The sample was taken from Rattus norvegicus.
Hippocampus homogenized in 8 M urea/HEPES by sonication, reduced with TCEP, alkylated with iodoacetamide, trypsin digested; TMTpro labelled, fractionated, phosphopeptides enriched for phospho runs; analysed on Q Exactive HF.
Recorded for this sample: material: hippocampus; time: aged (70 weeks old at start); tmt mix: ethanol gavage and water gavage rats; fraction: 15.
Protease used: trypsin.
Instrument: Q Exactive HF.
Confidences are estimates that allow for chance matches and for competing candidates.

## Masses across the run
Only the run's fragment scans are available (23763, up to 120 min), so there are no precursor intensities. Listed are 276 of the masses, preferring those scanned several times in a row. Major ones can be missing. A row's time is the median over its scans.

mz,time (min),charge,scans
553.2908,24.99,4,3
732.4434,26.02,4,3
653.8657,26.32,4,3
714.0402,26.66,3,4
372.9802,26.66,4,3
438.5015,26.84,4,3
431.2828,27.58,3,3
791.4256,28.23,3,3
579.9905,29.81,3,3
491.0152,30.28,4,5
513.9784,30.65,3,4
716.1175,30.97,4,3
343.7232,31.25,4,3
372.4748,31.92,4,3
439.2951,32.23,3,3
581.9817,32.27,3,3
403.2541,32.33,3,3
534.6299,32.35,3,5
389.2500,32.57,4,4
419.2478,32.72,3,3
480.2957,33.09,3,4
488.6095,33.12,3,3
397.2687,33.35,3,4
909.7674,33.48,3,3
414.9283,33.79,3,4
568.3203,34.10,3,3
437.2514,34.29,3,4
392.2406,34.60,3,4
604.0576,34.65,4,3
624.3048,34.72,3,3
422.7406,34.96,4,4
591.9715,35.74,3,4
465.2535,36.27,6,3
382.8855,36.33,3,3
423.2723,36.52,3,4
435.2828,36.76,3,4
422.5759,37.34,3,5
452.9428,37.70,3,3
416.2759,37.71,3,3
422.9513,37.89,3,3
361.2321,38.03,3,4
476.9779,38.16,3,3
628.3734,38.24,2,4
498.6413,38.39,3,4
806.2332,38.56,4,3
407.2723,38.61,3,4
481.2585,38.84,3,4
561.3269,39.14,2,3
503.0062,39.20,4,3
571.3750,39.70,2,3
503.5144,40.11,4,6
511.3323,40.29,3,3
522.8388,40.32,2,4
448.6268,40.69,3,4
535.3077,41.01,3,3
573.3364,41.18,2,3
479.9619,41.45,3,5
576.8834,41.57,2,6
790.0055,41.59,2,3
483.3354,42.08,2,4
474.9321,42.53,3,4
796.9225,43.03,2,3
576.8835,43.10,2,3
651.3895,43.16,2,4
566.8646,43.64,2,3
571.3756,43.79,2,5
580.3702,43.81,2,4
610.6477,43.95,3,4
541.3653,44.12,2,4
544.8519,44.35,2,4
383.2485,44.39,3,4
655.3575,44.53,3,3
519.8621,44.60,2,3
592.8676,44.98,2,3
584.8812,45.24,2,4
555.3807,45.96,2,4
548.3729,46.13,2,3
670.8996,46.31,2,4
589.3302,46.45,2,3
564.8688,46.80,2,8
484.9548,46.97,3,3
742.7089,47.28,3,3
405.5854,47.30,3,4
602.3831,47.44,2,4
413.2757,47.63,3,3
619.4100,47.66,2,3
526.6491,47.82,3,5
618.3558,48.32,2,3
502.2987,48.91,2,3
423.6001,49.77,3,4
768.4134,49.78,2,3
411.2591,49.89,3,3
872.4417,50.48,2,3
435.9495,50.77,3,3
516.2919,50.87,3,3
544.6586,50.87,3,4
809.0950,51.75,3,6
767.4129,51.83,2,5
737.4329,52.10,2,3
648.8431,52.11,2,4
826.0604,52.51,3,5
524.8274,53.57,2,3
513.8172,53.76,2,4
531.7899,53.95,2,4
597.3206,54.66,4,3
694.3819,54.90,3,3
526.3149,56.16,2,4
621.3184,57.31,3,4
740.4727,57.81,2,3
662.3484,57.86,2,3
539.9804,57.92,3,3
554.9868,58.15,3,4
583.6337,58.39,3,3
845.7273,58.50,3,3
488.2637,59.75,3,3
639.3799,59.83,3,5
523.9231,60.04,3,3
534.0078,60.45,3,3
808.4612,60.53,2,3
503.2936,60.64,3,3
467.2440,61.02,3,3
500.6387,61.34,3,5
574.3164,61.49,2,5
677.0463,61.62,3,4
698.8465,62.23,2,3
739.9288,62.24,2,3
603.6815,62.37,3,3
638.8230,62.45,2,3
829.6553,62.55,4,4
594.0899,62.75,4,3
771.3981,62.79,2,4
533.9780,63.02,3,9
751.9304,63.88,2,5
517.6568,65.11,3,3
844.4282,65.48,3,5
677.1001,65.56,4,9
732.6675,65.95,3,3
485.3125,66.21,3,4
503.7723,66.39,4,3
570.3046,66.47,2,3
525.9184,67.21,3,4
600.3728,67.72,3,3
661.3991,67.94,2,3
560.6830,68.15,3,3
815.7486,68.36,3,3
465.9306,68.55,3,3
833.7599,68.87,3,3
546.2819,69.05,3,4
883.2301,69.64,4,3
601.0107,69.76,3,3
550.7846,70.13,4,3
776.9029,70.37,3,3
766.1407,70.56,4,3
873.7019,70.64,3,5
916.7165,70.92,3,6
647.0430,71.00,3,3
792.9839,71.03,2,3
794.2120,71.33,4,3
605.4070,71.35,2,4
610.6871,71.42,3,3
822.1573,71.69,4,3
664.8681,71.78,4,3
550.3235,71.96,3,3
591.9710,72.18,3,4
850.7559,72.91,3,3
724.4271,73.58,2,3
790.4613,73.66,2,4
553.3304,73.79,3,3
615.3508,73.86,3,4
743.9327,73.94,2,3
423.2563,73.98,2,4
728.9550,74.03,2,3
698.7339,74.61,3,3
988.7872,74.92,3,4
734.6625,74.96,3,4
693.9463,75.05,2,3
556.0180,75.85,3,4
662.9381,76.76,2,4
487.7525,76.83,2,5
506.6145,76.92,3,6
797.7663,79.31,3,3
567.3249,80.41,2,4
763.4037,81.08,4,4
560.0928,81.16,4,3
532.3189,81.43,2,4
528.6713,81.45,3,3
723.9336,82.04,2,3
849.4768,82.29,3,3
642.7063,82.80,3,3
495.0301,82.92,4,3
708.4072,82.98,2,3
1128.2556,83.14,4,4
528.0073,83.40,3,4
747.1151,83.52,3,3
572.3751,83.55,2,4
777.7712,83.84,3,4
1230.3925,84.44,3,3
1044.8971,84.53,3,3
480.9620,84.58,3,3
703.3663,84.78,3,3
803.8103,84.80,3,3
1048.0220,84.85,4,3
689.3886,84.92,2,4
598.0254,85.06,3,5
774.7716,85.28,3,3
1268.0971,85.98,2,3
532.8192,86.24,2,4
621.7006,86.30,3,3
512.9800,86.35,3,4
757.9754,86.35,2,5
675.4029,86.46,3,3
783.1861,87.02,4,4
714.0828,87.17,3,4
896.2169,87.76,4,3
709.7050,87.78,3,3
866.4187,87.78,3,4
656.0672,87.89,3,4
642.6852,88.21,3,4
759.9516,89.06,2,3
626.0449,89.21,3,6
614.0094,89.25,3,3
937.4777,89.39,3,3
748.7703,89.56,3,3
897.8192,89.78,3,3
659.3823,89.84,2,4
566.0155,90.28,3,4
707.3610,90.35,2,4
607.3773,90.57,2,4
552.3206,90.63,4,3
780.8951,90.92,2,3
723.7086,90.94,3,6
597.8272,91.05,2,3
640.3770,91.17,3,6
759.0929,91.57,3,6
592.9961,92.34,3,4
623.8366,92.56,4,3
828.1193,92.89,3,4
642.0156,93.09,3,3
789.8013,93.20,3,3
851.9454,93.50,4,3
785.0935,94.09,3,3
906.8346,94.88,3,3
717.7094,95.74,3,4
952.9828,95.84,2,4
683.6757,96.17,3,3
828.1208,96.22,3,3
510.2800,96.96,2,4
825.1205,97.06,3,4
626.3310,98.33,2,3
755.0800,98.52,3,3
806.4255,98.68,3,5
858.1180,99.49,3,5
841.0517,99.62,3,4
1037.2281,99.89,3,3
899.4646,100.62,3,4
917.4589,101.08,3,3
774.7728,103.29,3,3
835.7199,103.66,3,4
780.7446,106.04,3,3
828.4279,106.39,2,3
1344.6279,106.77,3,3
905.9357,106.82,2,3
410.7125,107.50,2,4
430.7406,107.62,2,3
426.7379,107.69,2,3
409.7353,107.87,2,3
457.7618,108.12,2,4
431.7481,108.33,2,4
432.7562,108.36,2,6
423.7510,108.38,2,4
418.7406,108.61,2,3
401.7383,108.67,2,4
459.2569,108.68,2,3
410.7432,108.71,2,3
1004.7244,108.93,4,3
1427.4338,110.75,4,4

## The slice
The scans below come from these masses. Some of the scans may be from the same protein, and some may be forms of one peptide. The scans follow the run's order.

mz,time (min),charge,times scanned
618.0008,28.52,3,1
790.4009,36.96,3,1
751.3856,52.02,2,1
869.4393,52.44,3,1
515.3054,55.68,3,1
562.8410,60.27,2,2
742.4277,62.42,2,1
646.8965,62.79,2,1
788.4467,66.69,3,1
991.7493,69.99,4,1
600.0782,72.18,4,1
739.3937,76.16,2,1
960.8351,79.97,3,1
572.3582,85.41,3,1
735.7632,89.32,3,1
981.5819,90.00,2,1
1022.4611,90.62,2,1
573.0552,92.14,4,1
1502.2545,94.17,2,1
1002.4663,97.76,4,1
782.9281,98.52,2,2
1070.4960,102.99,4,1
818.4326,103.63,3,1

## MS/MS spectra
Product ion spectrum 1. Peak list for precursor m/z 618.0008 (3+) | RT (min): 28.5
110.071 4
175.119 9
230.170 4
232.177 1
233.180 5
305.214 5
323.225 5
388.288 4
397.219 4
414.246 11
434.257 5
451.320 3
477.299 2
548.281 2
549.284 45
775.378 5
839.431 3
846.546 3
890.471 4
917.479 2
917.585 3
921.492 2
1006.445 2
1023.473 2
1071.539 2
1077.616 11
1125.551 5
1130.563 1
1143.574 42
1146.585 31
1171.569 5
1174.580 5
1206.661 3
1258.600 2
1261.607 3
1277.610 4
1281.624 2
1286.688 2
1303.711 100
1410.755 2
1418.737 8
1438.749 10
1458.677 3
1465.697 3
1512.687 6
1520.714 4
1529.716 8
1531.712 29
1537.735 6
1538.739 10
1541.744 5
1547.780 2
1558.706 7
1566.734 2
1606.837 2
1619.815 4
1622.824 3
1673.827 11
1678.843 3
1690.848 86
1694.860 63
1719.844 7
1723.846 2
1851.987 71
Ranked matches:
  [TMTpro]-EDPEC[Carbamidomethyl]AK[TMTpro]PAAR | 99%
Peak identities: y(1) at 175.12; y(4) at 414.25; y(5) at 846.55; y(6) at 917.59; y(7) at 1077.62; y(8) at 1206.66; y(9) at 1303.71; y(10) at 1418.74; b(1) at 434.26; b(2) at 549.28; b(4) at 775.38; b(6) at 1006.45; b(7) at 1438.75; b(9) at 1606.84; y(4)-NH3 at 397.22; y(9)-NH3 at 1286.69; a(7) at 1410.76; precursor at 1851.99; PEC[Carbamidomethyl]AK[TMTpro] internal at 890.47; intact tag at 305.21

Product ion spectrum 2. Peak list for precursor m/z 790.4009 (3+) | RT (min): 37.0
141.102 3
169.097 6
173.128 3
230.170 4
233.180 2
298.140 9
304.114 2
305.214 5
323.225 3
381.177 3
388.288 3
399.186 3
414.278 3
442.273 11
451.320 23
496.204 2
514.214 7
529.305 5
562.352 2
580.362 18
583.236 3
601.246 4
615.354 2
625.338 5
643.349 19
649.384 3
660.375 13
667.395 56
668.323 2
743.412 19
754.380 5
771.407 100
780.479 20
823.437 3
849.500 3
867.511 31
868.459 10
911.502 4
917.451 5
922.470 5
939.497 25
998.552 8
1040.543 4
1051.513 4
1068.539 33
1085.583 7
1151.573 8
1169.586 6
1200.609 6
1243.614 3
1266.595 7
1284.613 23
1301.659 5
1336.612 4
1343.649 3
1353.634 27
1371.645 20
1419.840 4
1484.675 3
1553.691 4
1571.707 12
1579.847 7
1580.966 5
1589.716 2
Ranked matches:
  [TMTpro]-HSNQPAETDSMSLSEK[TMTpro] | 99%
Peak identities: y(1) at 451.32; y(2) at 580.36; y(3) at 667.40; y(4) at 780.48; y(5) at 867.51; y(6) at 998.55; y(7) at 1085.58; y(8) at 1200.61; y(9) at 1301.66; b(1) at 442.27; b(2) at 529.31; b(3) at 643.35; b(4) at 771.41; b(5) at 868.46; b(6) at 939.50; b(7) at 1068.54; b(8) at 1169.59; b(9) at 1284.61; b(10) at 1371.65; b(12) at 1589.72; y(2)-H2O at 562.35; y(3)-H2O at 649.38; y(5)-H2O at 849.50; b(3)-H2O at 625.34; b(4)-NH3 at 754.38; b(6)-NH3 at 922.47; b(7)-NH3 at 1051.51; b(8)-H2O at 1151.57; b(9)-H2O at 1266.60; b(10)-H2O at 1353.63; b(11)-H2O at 1484.68; b(12)-H2O at 1571.71; a(1) at 414.28; a(3) at 615.35; a(4) at 743.41; a(6) at 911.50; a(7) at 1040.54; a(10) at 1343.65; PA-CO internal at 141.10; PA internal at 169.10; PAE internal at 298.14; TDS internal at 304.11; PAET internal at 399.19; PAETD internal at 514.21; PAETDS internal at 601.25; intact tag at 305.21

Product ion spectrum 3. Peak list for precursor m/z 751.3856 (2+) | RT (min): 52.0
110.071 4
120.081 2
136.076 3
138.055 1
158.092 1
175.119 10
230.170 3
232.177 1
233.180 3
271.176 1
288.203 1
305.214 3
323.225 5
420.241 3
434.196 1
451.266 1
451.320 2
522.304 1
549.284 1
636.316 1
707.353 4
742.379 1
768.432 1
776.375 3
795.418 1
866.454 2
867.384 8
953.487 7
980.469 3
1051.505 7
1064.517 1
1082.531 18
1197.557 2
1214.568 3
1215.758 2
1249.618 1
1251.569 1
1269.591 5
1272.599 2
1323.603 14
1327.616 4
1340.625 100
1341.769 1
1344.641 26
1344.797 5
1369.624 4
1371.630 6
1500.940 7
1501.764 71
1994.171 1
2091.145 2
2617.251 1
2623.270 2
Ranked matches:
  [TMTpro]-DESAC[Carbamidomethyl]IAYIR | 99%
Peak identities: y(1) at 175.12; y(2) at 288.20; y(3) at 451.27; y(4) at 522.30; y(6) at 795.42; y(7) at 866.45; y(8) at 953.49; y(9) at 1082.53; b(1) at 420.24; b(2) at 549.28; b(3) at 636.32; b(4) at 707.35; b(5) at 867.38; b(6) at 980.47; b(7) at 1051.51; b(8) at 1214.57; y(1)-NH3 at 158.09; y(2)-NH3 at 271.18; y(9)-H2O at 1064.52; precursor-H2O++ at 742.38; precursor at 1501.76; imm(Y) at 136.08; intact tag at 305.21

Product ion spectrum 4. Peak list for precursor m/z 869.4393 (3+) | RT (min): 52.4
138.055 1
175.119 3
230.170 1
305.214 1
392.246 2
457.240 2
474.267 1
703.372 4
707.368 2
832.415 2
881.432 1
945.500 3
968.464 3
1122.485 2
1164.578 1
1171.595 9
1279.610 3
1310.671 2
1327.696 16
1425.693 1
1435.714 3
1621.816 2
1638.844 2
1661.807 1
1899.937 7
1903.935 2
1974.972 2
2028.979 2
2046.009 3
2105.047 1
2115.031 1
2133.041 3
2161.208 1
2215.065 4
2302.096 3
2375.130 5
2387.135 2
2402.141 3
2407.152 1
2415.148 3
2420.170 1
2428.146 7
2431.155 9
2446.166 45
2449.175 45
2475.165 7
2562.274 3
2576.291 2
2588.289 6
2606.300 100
Ranked matches:
  [TMTpro]-SWESSSPVDRPELEAASPTTR | 99%
Peak identities: y(1) at 175.12; y(4) at 474.27; y(7) at 703.37; y(8) at 832.42; y(9) at 945.50; y(11) at 1171.60; y(12) at 1327.70; y(15) at 1638.84; y(18) at 1899.94; y(19) at 2028.98; y(20) at 2215.07; b(1) at 392.25; b(3) at 707.37; b(5) at 881.43; b(6) at 968.46; b(8) at 1164.58; b(9) at 1279.61; b(10) at 1435.71; b(12) at 1661.81; b(14) at 1903.94; b(15) at 1974.97; b(16) at 2046.01; b(17) at 2133.04; y(4)-NH3 at 457.24; y(12)-NH3 at 1310.67; y(13)-NH3 at 1425.69; y(15)-NH3 at 1621.82; b(17)-H2O at 2115.03; b(20)-NH3 at 2415.15; a(17) at 2105.05; precursor at 2606.30; intact tag at 305.21

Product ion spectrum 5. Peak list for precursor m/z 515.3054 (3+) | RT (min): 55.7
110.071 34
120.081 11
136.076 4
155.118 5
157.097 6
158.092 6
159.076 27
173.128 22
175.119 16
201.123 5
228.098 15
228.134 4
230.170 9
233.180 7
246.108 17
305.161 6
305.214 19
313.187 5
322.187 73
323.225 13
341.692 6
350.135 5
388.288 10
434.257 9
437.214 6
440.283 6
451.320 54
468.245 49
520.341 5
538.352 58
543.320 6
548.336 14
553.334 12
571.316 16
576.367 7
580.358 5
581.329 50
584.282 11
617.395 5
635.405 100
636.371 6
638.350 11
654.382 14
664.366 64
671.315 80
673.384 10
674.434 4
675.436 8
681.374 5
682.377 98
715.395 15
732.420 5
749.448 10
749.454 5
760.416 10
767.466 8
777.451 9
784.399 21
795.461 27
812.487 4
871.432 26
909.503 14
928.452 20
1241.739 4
Ranked matches:
  [TMTpro]-M[Dioxidation]LTINPSK[TMTpro] | 90%
Peak identities: y(1) at 451.32; y(2) at 538.35; y(3) at 635.41; y(4) at 749.45; b(1) at 468.25; b(2) at 581.33; b(3) at 682.38; b(4) at 795.46; b(5) at 909.50; y(2)-H2O at 520.34; y(3)-H2O at 617.40; y(4)-NH3 at 732.42; b(3)-H2O at 664.37; b(4)-H2O at 777.45; a(2) at 553.33; a(3) at 654.38; a(4) at 767.47; IN internal at 228.13; intact tag at 305.21

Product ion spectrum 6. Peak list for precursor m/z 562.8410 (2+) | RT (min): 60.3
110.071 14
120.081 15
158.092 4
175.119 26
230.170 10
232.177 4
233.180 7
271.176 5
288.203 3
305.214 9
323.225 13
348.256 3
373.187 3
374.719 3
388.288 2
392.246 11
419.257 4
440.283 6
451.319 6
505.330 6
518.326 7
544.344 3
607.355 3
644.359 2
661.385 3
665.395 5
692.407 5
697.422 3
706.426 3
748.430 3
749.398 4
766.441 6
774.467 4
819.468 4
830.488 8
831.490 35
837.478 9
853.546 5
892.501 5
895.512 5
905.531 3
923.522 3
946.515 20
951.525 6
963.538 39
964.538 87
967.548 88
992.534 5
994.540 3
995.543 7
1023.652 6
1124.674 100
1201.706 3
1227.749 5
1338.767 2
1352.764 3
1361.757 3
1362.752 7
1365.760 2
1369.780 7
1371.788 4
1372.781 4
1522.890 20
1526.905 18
Ranked matches:
  [TMTpro]-NVFTALR | 90%
Peak identities: y(1) at 175.12; y(2) at 288.20; y(5) at 607.36; y(6) at 706.43; b(1) at 419.26; b(2) at 518.33; b(3) at 665.40; b(4) at 766.44; b(5) at 837.48; y(1)-NH3 at 158.09; y(2)-NH3 at 271.18; b(4)-H2O at 748.43; b(5)-H2O at 819.47; precursor at 1124.67; imm(F) at 120.08; intact tag at 305.21

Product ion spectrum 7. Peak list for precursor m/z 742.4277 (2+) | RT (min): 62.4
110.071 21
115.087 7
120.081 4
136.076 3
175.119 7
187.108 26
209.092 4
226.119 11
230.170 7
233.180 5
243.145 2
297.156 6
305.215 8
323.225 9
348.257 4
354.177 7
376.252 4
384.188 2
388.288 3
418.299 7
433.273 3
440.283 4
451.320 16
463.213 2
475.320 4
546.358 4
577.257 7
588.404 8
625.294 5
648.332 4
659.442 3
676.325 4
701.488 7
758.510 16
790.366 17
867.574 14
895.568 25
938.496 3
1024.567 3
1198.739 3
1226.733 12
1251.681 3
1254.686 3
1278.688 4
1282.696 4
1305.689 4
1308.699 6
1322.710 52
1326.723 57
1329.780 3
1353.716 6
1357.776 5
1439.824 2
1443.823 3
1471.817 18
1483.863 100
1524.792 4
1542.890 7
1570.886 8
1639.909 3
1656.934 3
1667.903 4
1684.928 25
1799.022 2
Ranked matches:
  [TMTpro]-GAILTTM[Dioxidation]LATR | 40%
Peak identities: y(1) at 175.12; y(8) at 938.50; b(2) at 433.27; b(3) at 546.36; b(4) at 659.44; b(7) at 1024.57; y(6)-NH3++ at 354.18; intact tag at 305.22

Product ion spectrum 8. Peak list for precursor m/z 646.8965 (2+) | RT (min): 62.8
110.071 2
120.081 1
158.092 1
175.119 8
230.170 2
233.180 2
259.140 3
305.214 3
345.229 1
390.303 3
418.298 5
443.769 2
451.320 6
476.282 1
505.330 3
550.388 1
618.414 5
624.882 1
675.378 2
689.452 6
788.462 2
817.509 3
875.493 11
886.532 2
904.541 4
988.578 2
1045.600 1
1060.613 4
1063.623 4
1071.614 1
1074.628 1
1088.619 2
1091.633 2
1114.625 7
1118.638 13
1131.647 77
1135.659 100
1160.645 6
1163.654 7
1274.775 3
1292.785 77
Ranked matches:
  [TMTpro]-ISLAQSLTR | 99%
Peak identities: y(1) at 175.12; y(4) at 476.28; y(6) at 675.38; y(7) at 788.46; y(8) at 875.49; b(1) at 418.30; b(2) at 505.33; b(3) at 618.41; b(4) at 689.45; b(5) at 817.51; b(6) at 904.54; y(1)-NH3 at 158.09; y(2)-NH3 at 259.14; b(6)-H2O at 886.53; a(1) at 390.30; precursor at 1292.79; intact tag at 305.21

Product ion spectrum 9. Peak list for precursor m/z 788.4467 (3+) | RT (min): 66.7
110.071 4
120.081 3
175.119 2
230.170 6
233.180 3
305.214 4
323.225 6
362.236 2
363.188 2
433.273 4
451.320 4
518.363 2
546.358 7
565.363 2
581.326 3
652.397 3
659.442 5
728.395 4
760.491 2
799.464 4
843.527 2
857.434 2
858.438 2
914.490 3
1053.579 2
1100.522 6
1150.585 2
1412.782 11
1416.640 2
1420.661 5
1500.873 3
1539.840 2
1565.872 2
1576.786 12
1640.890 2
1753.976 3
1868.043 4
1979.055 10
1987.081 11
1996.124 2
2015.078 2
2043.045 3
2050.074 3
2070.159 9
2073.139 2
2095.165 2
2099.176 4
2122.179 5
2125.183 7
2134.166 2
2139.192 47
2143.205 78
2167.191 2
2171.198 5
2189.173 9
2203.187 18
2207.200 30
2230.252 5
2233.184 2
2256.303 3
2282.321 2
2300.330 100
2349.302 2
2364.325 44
Ranked matches:
  [TMTpro]-GAILTTM[Oxidation]LATRN[Deamidated]FSGGK[TMTpro] | 90%
Peak identities: y(1) at 451.32; y(3) at 565.36; y(4) at 652.40; y(5) at 799.46; y(6) at 914.49; b(1) at 362.24; b(2) at 433.27; b(3) at 546.36; b(4) at 659.44; b(5) at 760.49; y(12)-CH4SO at 1539.84; y(13)-CH4SO at 1640.89; y(14)-CH4SO at 1753.98; b(6)-H2O at 843.53; b(12)-CH4SO at 1500.87; a(3) at 518.36; imm(F) at 120.08; intact tag at 305.21

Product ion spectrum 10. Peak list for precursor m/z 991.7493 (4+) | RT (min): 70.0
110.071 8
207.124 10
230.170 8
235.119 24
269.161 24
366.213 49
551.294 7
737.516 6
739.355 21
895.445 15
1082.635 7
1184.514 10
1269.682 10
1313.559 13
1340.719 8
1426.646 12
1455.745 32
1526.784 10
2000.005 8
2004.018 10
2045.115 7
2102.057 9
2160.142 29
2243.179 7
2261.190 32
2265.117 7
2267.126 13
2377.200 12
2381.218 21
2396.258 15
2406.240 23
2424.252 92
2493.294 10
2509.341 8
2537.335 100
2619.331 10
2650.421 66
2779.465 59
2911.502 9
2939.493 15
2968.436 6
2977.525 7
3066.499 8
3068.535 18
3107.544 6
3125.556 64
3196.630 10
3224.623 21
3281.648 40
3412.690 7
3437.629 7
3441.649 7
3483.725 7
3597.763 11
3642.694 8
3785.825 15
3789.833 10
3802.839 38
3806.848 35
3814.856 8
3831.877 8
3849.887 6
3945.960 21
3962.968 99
Ranked matches:
  [TMTpro]-K[TMTpro]SEEEEDASK[TMTpro]DTYIIEC[Carbamidomethyl]EGVGMANPHL | 99%
Peak identities: y(2) at 269.16; y(3) at 366.21; y(5) at 551.29; y(7) at 739.36; y(9) at 895.45; y(11) at 1184.51; y(12) at 1313.56; y(13) at 1426.65; b(1) at 737.52; b(4) at 1082.64; b(6) at 1340.72; b(7) at 1455.75; b(8) at 1526.78; b(14)++ at 1269.68; b(26)-H2O at 3814.86; imm(H) at 110.07

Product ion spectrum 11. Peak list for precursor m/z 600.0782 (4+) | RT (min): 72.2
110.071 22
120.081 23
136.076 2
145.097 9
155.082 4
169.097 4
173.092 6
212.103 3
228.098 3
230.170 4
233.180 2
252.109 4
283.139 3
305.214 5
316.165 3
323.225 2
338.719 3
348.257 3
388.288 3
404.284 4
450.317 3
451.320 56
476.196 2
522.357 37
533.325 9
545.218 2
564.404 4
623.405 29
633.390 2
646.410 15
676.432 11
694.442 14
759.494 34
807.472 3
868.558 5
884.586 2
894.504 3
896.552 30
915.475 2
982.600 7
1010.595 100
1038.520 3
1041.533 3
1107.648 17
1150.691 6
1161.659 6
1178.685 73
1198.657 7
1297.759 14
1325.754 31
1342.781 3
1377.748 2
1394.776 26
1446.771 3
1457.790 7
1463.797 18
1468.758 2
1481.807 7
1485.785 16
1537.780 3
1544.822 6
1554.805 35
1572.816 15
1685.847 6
Ranked matches:
  [TMTpro]-VELLHNPAFC[Carbamidomethyl]SMATAK[TMTpro] | 99%
Peak identities: y(1) at 451.32; y(2) at 522.36; y(3) at 623.41; y(4) at 694.44; b(1) at 404.28; b(2) at 533.33; b(3) at 646.41; b(4) at 759.49; b(5) at 896.55; b(6) at 1010.60; b(7) at 1107.65; b(8) at 1178.69; b(9) at 1325.75; b(10) at 1485.79; b(11) at 1572.82; y(4)-H2O at 676.43; y(4)-H2O++ at 338.72; y(5)-H2O at 807.47; y(6)-H2O at 894.50; b(8)-NH3 at 1161.66; b(10)-NH3 at 1468.76; b(11)-H2O at 1554.81; b(12)-H2O at 1685.85; a(5) at 868.56; a(6) at 982.60; a(8) at 1150.69; a(9) at 1297.76; a(10) at 1457.79; a(11) at 1544.82; AT-CO internal at 145.10; AT-H2O internal at 155.08; PA internal at 169.10; AT internal at 173.09; NP internal at 212.10; HN internal at 252.11; NPA internal at 283.14; PAF internal at 316.17; PAFC[Carbamidomethyl] internal at 476.20; imm(H) at 110.07; imm(F) at 120.08; intact tag at 305.21

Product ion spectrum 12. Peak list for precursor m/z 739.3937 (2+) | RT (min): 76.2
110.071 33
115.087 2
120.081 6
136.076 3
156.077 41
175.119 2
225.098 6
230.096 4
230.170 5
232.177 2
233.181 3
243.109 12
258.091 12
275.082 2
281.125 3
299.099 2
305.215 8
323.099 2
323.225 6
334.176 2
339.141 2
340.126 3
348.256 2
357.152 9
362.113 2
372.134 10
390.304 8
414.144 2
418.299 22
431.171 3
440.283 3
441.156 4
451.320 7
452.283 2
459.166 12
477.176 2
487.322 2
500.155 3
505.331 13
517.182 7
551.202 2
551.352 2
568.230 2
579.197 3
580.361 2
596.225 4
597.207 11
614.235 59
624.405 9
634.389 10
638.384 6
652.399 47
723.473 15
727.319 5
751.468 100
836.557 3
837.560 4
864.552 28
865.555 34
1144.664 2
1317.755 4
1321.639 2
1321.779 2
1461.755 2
Ranked matches:
  [TMTpro]-ISFVIPC[Carbamidomethyl]NSH | 99%
Peak identities: y(1) at 156.08; y(2) at 243.11; y(3) at 357.15; y(4) at 517.18; y(5) at 614.24; y(6) at 727.32; b(1) at 418.30; b(2) at 505.33; b(3) at 652.40; b(4) at 751.47; b(5) at 864.55; y(2)-H2O at 225.10; y(3)-H2O at 339.14; y(3)-NH3 at 340.13; y(4)-NH3 at 500.16; y(5)-H2O at 596.23; y(5)-NH3 at 597.21; b(2)-H2O at 487.32; b(3)-H2O at 634.39; a(1) at 390.30; a(3) at 624.41; a(4) at 723.47; a(5) at 836.56; PC[Carbamidomethyl]-CO internal at 230.10; PC[Carbamidomethyl] internal at 258.09; C[Carbamidomethyl]N internal at 275.08; SFV internal at 334.18; C[Carbamidomethyl]NS internal at 362.11; PC[Carbamidomethyl]N internal at 372.13; PC[Carbamidomethyl]NS internal at 459.17; imm(H) at 110.07; imm(F) at 120.08; intact tag at 305.22; a(5) isotope at 837.56

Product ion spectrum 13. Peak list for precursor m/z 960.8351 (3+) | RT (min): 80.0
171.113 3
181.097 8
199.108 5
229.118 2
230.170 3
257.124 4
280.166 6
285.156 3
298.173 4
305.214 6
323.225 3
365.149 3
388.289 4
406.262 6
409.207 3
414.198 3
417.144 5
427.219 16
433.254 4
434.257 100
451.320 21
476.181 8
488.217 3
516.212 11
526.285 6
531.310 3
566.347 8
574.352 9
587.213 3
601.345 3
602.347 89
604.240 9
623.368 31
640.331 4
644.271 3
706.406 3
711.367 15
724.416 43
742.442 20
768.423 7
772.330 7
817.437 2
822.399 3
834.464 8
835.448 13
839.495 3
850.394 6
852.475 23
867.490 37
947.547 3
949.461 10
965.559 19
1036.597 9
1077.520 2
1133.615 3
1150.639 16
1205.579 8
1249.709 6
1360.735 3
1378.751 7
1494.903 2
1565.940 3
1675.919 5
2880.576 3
Ranked matches:
  [TMTpro]-EPAPC[Trioxidation]VQQPTVEVNALQTGDK[TMTpro] | 90%
Peak identities: y(1) at 451.32; y(2) at 566.35; y(3) at 623.37; y(4) at 724.42; y(5) at 852.48; y(6) at 965.56; y(7) at 1036.60; y(8) at 1150.64; y(9) at 1249.71; y(10) at 1378.75; y(13) at 1675.92; b(1) at 434.26; b(2) at 531.31; b(3) at 602.35; b(5) at 850.39; b(6) at 949.46; b(7) at 1077.52; b(8) at 1205.58; y(4)-H2O at 706.41; y(5)-H2O at 834.46; y(5)-NH3 at 835.45; y(6)-H2O at 947.55; y(8)-NH3 at 1133.62; y(10)-H2O at 1360.74; a(1) at 406.26; a(3) at 574.35; a(5) at 822.40; PT-CO internal at 171.11; PT-H2O internal at 181.10; PT internal at 199.11; VE internal at 229.12; QQ internal at 257.12; VNA internal at 285.16; EVNA internal at 414.20; PAPC[Trioxidation] internal at 417.14; PTVE internal at 427.22; PC[Trioxidation]VQ internal at 476.18; PAPC[Trioxidation]V internal at 516.21; PTVEV internal at 526.29; PC[Trioxidation]VQQ internal at 604.24; PTVEVN internal at 640.33; PAPC[Trioxidation]VQ internal at 644.27; intact tag at 305.21

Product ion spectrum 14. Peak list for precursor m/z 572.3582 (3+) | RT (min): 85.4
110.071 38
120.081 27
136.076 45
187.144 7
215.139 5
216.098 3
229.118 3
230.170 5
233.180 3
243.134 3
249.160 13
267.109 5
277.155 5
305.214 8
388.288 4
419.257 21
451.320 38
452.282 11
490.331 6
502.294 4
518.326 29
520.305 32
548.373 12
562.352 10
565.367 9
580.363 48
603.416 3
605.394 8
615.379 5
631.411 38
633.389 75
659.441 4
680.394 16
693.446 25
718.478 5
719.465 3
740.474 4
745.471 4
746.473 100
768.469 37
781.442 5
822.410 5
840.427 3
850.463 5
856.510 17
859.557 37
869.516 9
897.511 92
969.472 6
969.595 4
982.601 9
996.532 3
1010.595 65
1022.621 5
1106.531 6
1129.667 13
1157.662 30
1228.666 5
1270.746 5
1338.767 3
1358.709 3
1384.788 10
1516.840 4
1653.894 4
Ranked matches:
  [TMTpro]-NTLIIYLEK[TMTpro] | 99%
Peak identities: y(1) at 451.32; y(2) at 580.36; y(3) at 693.45; y(4) at 856.51; y(5) at 969.60; b(1) at 419.26; b(2) at 520.31; b(3) at 633.39; b(4) at 746.47; b(5) at 859.56; b(6) at 1022.62; y(2)-H2O at 562.35; b(2)-H2O at 502.29; b(3)-H2O at 615.38; a(3) at 605.39; a(4) at 718.48; TL-CO internal at 187.14; TL internal at 215.14; LE internal at 243.13; IY-CO internal at 249.16; IY internal at 277.16; imm(Y) at 136.08; intact tag at 305.21

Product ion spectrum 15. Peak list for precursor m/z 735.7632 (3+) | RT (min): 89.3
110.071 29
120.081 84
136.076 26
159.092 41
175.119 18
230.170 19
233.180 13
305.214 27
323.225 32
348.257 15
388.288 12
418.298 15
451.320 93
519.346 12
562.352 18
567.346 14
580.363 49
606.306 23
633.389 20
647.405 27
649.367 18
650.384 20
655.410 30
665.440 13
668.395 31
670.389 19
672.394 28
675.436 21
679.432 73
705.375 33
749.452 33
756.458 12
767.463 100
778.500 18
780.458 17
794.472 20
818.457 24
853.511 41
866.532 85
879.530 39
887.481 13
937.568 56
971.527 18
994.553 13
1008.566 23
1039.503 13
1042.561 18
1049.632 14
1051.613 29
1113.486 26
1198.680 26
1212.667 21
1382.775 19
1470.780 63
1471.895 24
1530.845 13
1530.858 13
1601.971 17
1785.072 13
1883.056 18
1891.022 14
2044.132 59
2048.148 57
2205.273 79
Ranked matches:
  [TMTpro]-YVTVVANFGATVVEK[TMTpro] | 99%
Peak identities: y(1) at 451.32; y(2) at 580.36; y(3) at 679.43; y(4) at 778.50; b(2) at 567.35; b(3) at 668.40; b(4) at 767.46; b(5) at 866.53; b(6) at 937.57; b(7) at 1051.61; b(8) at 1198.68; y(2)-H2O at 562.35; b(3)-H2O at 650.38; b(4)-H2O at 749.45; precursor at 2205.27; imm(F) at 120.08; imm(Y) at 136.08; intact tag at 305.21

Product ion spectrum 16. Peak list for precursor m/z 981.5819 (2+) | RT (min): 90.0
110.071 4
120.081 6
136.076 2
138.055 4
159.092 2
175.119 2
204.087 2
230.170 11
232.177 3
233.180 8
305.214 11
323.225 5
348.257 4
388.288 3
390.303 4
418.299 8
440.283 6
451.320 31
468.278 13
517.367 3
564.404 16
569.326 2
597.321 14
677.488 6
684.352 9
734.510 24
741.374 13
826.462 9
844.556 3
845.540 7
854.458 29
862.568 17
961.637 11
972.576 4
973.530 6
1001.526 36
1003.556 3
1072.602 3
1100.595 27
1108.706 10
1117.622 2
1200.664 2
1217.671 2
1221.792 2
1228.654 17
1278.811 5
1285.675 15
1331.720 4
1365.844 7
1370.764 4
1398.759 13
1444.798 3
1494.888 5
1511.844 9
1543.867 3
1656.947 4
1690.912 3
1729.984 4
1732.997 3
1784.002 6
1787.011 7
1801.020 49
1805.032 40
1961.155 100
Ranked matches:
  [TMTpro]-YESGLFVQGLLK[TMTpro] | 99%
Peak identities: y(1) at 451.32; y(2) at 564.40; y(3) at 677.49; y(4) at 734.51; y(5) at 862.57; y(6) at 961.64; y(7) at 1108.71; y(8) at 1221.79; y(9) at 1278.81; y(10) at 1365.84; y(11) at 1494.89; b(1) at 468.28; b(2) at 597.32; b(3) at 684.35; b(4) at 741.37; b(5) at 854.46; b(6) at 1001.53; b(7) at 1100.60; b(8) at 1228.65; b(9) at 1285.68; b(10) at 1398.76; b(11) at 1511.84; y(5)-NH3 at 845.54; a(1) at 440.28; a(2) at 569.33; a(5) at 826.46; a(6) at 973.53; a(7) at 1072.60; a(8) at 1200.66; a(10) at 1370.76; precursor-H2O++ at 972.58; imm(F) at 120.08; imm(Y) at 136.08; intact tag at 305.21

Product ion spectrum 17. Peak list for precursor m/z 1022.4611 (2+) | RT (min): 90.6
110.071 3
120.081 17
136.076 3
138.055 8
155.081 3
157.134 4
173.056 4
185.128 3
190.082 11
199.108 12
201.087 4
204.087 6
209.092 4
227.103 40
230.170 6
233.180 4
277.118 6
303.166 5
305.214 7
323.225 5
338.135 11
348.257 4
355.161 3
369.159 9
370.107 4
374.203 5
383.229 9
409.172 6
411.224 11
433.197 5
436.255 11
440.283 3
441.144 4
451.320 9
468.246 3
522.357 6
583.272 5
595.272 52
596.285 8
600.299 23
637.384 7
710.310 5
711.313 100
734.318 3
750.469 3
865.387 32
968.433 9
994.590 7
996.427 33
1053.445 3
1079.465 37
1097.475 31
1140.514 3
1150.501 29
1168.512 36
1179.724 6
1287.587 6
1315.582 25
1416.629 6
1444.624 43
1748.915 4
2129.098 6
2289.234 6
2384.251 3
Ranked matches:
  [TMTpro]-MC[Carbamidomethyl]DPGMTAFEPEALGN | 99%
Peak identities: y(2) at 190.08; y(3) at 303.17; y(4) at 374.20; y(6) at 600.30; b(1) at 436.26; b(2) at 596.29; b(3) at 711.31; b(5) at 865.39; b(6) at 996.43; b(7) at 1097.48; b(8) at 1168.51; b(9) at 1315.58; b(10) at 1444.62; y(2)-NH3 at 173.06; y(6)-NH3 at 583.27; b(7)-H2O at 1079.47; b(8)-H2O at 1150.50; a(6) at 968.43; a(8) at 1140.51; a(9) at 1287.59; a(10) at 1416.63; PG internal at 155.08; AL-CO internal at 157.13; AL internal at 185.13; EP-CO internal at 199.11; EA internal at 201.09; EP-H2O internal at 209.09; EP internal at 227.10; FE internal at 277.12; PEAL internal at 411.22; PEALG internal at 468.25; imm(F) at 120.08; intact tag at 305.21

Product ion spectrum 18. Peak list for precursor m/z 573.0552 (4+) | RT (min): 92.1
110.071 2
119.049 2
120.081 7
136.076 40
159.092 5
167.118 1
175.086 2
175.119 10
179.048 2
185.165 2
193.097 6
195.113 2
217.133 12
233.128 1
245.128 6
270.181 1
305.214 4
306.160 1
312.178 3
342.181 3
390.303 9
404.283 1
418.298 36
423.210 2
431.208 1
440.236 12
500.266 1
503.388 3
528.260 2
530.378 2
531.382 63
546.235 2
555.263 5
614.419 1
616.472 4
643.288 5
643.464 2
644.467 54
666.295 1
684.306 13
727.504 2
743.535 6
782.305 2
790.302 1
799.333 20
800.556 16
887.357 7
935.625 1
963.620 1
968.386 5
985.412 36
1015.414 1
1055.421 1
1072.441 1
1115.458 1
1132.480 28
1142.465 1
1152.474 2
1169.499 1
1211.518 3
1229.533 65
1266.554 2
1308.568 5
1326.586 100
Ranked matches:
  [TMTpro]-ILLVGYPPFWDEDQHR | 99%
Peak identities: y(1) at 175.12; y(2) at 312.18; y(3) at 440.24; y(4) at 555.26; y(5) at 684.31; y(6) at 799.33; y(7) at 985.41; y(8) at 1132.48; y(9) at 1229.53; y(10) at 1326.59; b(1) at 418.30; b(2) at 531.38; b(3) at 644.47; b(4) at 743.54; b(5) at 800.56; b(6) at 963.62; y(3)-NH3 at 423.21; y(5)-H2O at 666.30; y(6)-NH3 at 782.31; y(7)-NH3 at 968.39; y(8)-NH3 at 1115.46; y(9)-H2O at 1211.52; y(10)-H2O at 1308.57; a(1) at 390.30; a(2) at 503.39; a(3) at 616.47; a(6) at 935.63; PP-CO internal at 167.12; PP internal at 195.11; PF-CO internal at 217.13; PF internal at 245.13; LVG internal at 270.18; PPF internal at 342.18; PFW internal at 431.21; PPFW internal at 528.26; PFWD internal at 546.24; PPFWD internal at 643.29; PFWDED internal at 790.30; imm(H) at 110.07; imm(F) at 120.08; imm(Y) at 136.08; imm(W) at 159.09; intact tag at 305.21

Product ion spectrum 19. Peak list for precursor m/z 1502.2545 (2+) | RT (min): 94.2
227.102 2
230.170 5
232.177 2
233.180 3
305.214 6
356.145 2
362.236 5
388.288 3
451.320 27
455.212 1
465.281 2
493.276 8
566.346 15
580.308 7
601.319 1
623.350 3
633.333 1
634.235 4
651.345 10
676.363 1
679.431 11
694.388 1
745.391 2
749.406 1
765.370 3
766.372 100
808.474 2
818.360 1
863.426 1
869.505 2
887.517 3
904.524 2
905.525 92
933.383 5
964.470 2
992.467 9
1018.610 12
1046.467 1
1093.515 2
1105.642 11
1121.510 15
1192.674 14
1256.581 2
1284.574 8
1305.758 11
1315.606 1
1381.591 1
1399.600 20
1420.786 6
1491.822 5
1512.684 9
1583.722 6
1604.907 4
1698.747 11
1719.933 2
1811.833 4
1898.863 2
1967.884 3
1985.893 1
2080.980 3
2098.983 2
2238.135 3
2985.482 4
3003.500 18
Ranked matches:
  [TMTpro]-GMSADPEEYDLADLSSLPEIDK[TMTpro] | 99%
Peak identities: y(1) at 451.32; y(2) at 566.35; y(3) at 679.43; y(4) at 808.47; y(5) at 905.53; y(6) at 1018.61; y(7) at 1105.64; y(8) at 1192.67; y(9) at 1305.76; y(10) at 1420.79; y(11) at 1491.82; y(12) at 1604.91; y(13) at 1719.93; y(17) at 2238.14; b(1) at 362.24; b(2) at 493.28; b(3) at 580.31; b(4) at 651.35; b(5) at 766.37; b(6) at 863.43; b(7) at 992.47; b(8) at 1121.51; b(9) at 1284.57; b(10) at 1399.60; b(11) at 1512.68; b(12) at 1583.72; b(13) at 1698.75; b(14) at 1811.83; b(15) at 1898.86; b(16) at 1985.89; b(17) at 2098.98; y(5)-H2O at 887.52; b(4)-H2O at 633.33; b(10)-H2O at 1381.59; b(16)-H2O at 1967.88; b(17)-H2O at 2080.98; a(2) at 465.28; a(4) at 623.35; a(7) at 964.47; a(8) at 1093.52; a(9) at 1256.58; precursor at 3003.50; PE internal at 227.10; PEE internal at 356.15; PEID internal at 455.21; PEEYD internal at 634.24; intact tag at 305.21

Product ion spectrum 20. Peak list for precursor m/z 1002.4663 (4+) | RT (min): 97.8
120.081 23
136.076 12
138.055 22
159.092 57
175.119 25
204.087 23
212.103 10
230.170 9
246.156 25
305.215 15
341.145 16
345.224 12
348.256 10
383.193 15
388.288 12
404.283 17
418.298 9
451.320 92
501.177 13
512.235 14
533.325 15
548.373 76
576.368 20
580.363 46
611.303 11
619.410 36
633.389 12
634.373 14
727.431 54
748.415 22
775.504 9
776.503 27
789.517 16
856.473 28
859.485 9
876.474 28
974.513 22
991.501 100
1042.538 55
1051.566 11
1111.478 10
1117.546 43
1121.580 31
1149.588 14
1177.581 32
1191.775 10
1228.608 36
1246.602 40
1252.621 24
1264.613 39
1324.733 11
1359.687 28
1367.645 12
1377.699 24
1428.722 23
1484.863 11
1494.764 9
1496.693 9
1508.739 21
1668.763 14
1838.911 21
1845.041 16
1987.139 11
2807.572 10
Ranked matches:
  [TMTpro]-VETNQDWSLMC[Carbamidomethyl]PNEC[Carbamidomethyl]PGLDEVWGEEFEK[TMTpro] | 99%
Peak identities: y(1) at 451.32; y(2) at 580.36; y(3) at 727.43; y(4) at 856.47; y(6) at 1042.54; y(7) at 1228.61; y(13) at 1838.91; b(1) at 404.28; b(2) at 533.33; b(3) at 634.37; b(4) at 748.42; b(5) at 876.47; b(6) at 991.50; b(7) at 1177.58; b(8) at 1264.61; b(9) at 1377.70; b(10) at 1508.74; b(11) at 1668.76; b(8)-H2O at 1246.60; b(9)-H2O at 1359.69; a(7) at 1149.59; PN internal at 212.10; PNE internal at 341.15; PGLD internal at 383.19; C[Carbamidomethyl]PNE internal at 501.18; PGLDE internal at 512.24; PGLDEV internal at 611.30; imm(F) at 120.08; imm(W) at 159.09; intact tag at 305.22

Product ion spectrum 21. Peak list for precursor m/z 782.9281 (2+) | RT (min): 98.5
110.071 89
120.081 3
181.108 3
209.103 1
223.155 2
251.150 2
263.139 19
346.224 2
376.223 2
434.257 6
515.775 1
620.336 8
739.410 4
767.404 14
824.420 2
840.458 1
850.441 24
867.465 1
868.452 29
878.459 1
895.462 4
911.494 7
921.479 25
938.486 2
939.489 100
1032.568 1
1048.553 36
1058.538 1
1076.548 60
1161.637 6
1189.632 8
Ranked matches: unknown

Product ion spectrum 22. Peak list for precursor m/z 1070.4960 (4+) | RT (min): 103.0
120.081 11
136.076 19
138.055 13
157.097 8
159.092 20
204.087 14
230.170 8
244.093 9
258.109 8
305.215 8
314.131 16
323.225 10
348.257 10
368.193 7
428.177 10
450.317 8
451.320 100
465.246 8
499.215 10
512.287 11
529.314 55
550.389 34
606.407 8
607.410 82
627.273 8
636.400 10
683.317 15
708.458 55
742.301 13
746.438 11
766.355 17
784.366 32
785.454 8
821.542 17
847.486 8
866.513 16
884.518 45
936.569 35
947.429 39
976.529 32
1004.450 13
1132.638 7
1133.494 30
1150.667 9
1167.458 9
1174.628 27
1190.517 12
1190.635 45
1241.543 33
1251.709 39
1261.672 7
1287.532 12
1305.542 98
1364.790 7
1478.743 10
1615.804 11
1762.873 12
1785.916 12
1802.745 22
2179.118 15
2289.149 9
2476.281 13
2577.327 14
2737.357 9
Ranked matches:
  [TMTpro]-C[Carbamidomethyl]M[Oxidation]ATYGEGDPTDNAQDFYDWLQETDVDLTGVK[TMTpro] | 99%
Peak identities: y(1) at 451.32; y(2) at 550.39; y(3) at 607.41; y(4) at 708.46; y(5) at 821.54; y(6) at 936.57; y(8) at 1150.67; y(9) at 1251.71; b(1) at 465.25; b(3) at 683.32; b(4) at 784.37; b(5) at 947.43; b(6) at 1004.45; b(7) at 1133.49; b(8) at 1190.52; b(9) at 1305.54; b(4)-H2O at 766.36; b(9)-CH4SO at 1241.54; b(9)-H2O at 1287.53; GV internal at 157.10; QD internal at 244.09; QE internal at 258.11; PTDN internal at 428.18; PTDNA internal at 499.22; PTDNAQ internal at 627.27; imm(F) at 120.08; imm(Y) at 136.08; imm(W) at 159.09; intact tag at 305.22

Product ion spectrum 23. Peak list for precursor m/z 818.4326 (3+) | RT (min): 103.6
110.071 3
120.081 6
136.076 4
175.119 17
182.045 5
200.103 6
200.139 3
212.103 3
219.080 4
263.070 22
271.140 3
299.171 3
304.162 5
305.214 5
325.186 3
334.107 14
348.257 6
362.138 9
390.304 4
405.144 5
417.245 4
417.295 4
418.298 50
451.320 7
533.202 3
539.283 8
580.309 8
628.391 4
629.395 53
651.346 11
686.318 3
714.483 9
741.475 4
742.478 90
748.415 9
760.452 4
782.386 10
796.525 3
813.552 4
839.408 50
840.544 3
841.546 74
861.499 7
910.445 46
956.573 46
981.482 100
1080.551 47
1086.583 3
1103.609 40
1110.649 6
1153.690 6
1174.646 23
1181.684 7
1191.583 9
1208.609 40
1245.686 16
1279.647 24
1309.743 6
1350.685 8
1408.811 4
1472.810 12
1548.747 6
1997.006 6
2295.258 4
Ranked matches:
  [TMTpro]-LPNLVDM[Oxidation]AAQVAAGMAYIER | 99%
Peak identities: y(1) at 175.12; y(2) at 304.16; y(3) at 417.25; y(4) at 580.31; y(5) at 651.35; y(6) at 782.39; y(7) at 839.41; y(8) at 910.45; y(9) at 981.48; y(10) at 1080.55; y(11) at 1208.61; y(12) at 1279.65; y(13) at 1350.69; b(1) at 418.30; b(3) at 629.40; b(4) at 742.48; b(5) at 841.55; b(6) at 956.57; b(7) at 1103.61; b(8) at 1174.65; b(9) at 1245.69; b(11) at 1472.81; y(11)-NH3 at 1191.58; y(15)-CH4SO at 1548.75; b(7)-NH3 at 1086.58; b(8)-CH4SO at 1110.65; b(9)-CH4SO at 1181.68; b(10)-CH4SO at 1309.74; b(11)-CH4SO at 1408.81; a(1) at 390.30; a(4) at 714.48; a(5) at 813.55; AQ internal at 200.10; PN internal at 212.10; M[Oxidation]A internal at 219.08; DM[Oxidation] internal at 263.07; AAQ internal at 271.14; AQV internal at 299.17; PNL internal at 325.19; DM[Oxidation]A internal at 334.11; VDM[Oxidation] internal at 362.14; DM[Oxidation]AA internal at 405.14; PNLVD internal at 539.28; PNLVDM[Oxidation] internal at 686.32; imm(Y) at 136.08; intact tag at 305.21

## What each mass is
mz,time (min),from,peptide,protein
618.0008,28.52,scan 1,[TMTpro]-EDPEC[Carbamidomethyl]AK[TMTpro]PAAR,C3
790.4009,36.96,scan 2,[TMTpro]-HSNQPAETDSMSLSEK[TMTpro],Zc3hc1
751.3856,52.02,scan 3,[TMTpro]-DESAC[Carbamidomethyl]IAYIR,Camk2a
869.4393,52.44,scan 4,[TMTpro]-SWESSSPVDRPELEAASPTTR,Zc3hc1
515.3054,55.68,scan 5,[TMTpro]-M[Dioxidation]LTINPSK[TMTpro],Camk2a
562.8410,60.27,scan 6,[TMTpro]-NVFTALR,Dock9
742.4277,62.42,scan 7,[TMTpro]-GAILTTM[Dioxidation]LATR (only a guess),"Camk2a (or a close relative), if the peptide is right"
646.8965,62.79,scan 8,[TMTpro]-ISLAQSLTR,a variant or close relative of C3
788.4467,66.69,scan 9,[TMTpro]-GAILTTM[Oxidation]LATRN[Deamidated]FSGGK[TMTpro],Camk2a
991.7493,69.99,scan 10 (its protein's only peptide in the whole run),[TMTpro]-K[TMTpro]SEEEEDASK[TMTpro]DTYIIEC[Carbamidomethyl]EGVGMANPHL,Rtca (rests on one peptide)
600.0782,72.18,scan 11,[TMTpro]-VELLHNPAFC[Carbamidomethyl]SMATAK[TMTpro],C3
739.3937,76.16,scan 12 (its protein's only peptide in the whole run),[TMTpro]-ISFVIPC[Carbamidomethyl]NSH,Scrg1 (rests on one peptide)
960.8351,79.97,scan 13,[TMTpro]-EPAPC[Trioxidation]VQQPTVEVNALQTGDK[TMTpro],Bcas1
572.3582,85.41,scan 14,[TMTpro]-NTLIIYLEK[TMTpro],C3
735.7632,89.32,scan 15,[TMTpro]-YVTVVANFGATVVEK[TMTpro],C3
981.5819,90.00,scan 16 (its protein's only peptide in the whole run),[TMTpro]-YESGLFVQGLLK[TMTpro],C9orf72 (rests on one peptide)
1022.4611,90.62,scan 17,[TMTpro]-MC[Carbamidomethyl]DPGMTAFEPEALGN,Camk2a
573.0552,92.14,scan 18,[TMTpro]-ILLVGYPPFWDEDQHR,Camk2a (or a close relative)
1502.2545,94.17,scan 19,[TMTpro]-GMSADPEEYDLADLSSLPEIDK[TMTpro],Por
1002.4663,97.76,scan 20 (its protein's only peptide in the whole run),[TMTpro]-VETNQDWSLMC[Carbamidomethyl]PNEC[Carbamidomethyl]PGLDEVWGEEFEK[TMTpro],Rrm1 (rests on one peptide)
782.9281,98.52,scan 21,unlabelled,-
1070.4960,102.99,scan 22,[TMTpro]-C[Carbamidomethyl]M[Oxidation]ATYGEGDPTDNAQDFYDWLQETDVDLTGVK[TMTpro],Por
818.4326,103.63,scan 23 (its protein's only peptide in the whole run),[TMTpro]-LPNLVDM[Oxidation]AAQVAAGMAYIER,Fyn (rests on one peptide)

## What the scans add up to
- Scans 1, 8, 11, 14 and 15: 5 peptides of Complement C3 (C3, P01026) or of its close relatives.
- Scans 2 and 4: 2 peptides of Zc3hc1 protein (Zc3hc1, B2RYM6). These scans cover residues 353-373 and 469-484 of its 501 residues.
- Scans 3, 5, 9, 17 and 18: 5 peptides of Calcium/calmodulin-dependent protein kinase type II subunit alpha (Camk2a, P11275). These scans cover residues 205-220, 251-258, 301-317, 372-387 and 424-433 of its 478 residues. 1 of the peptides could also come from a close relative. Scan 7 may belong here too.
- Scans 19 and 22: 2 peptides of NADPH--cytochrome P450 reductase (Por, P00388). These scans cover residues 109-130 and 136-167 of its 678 residues.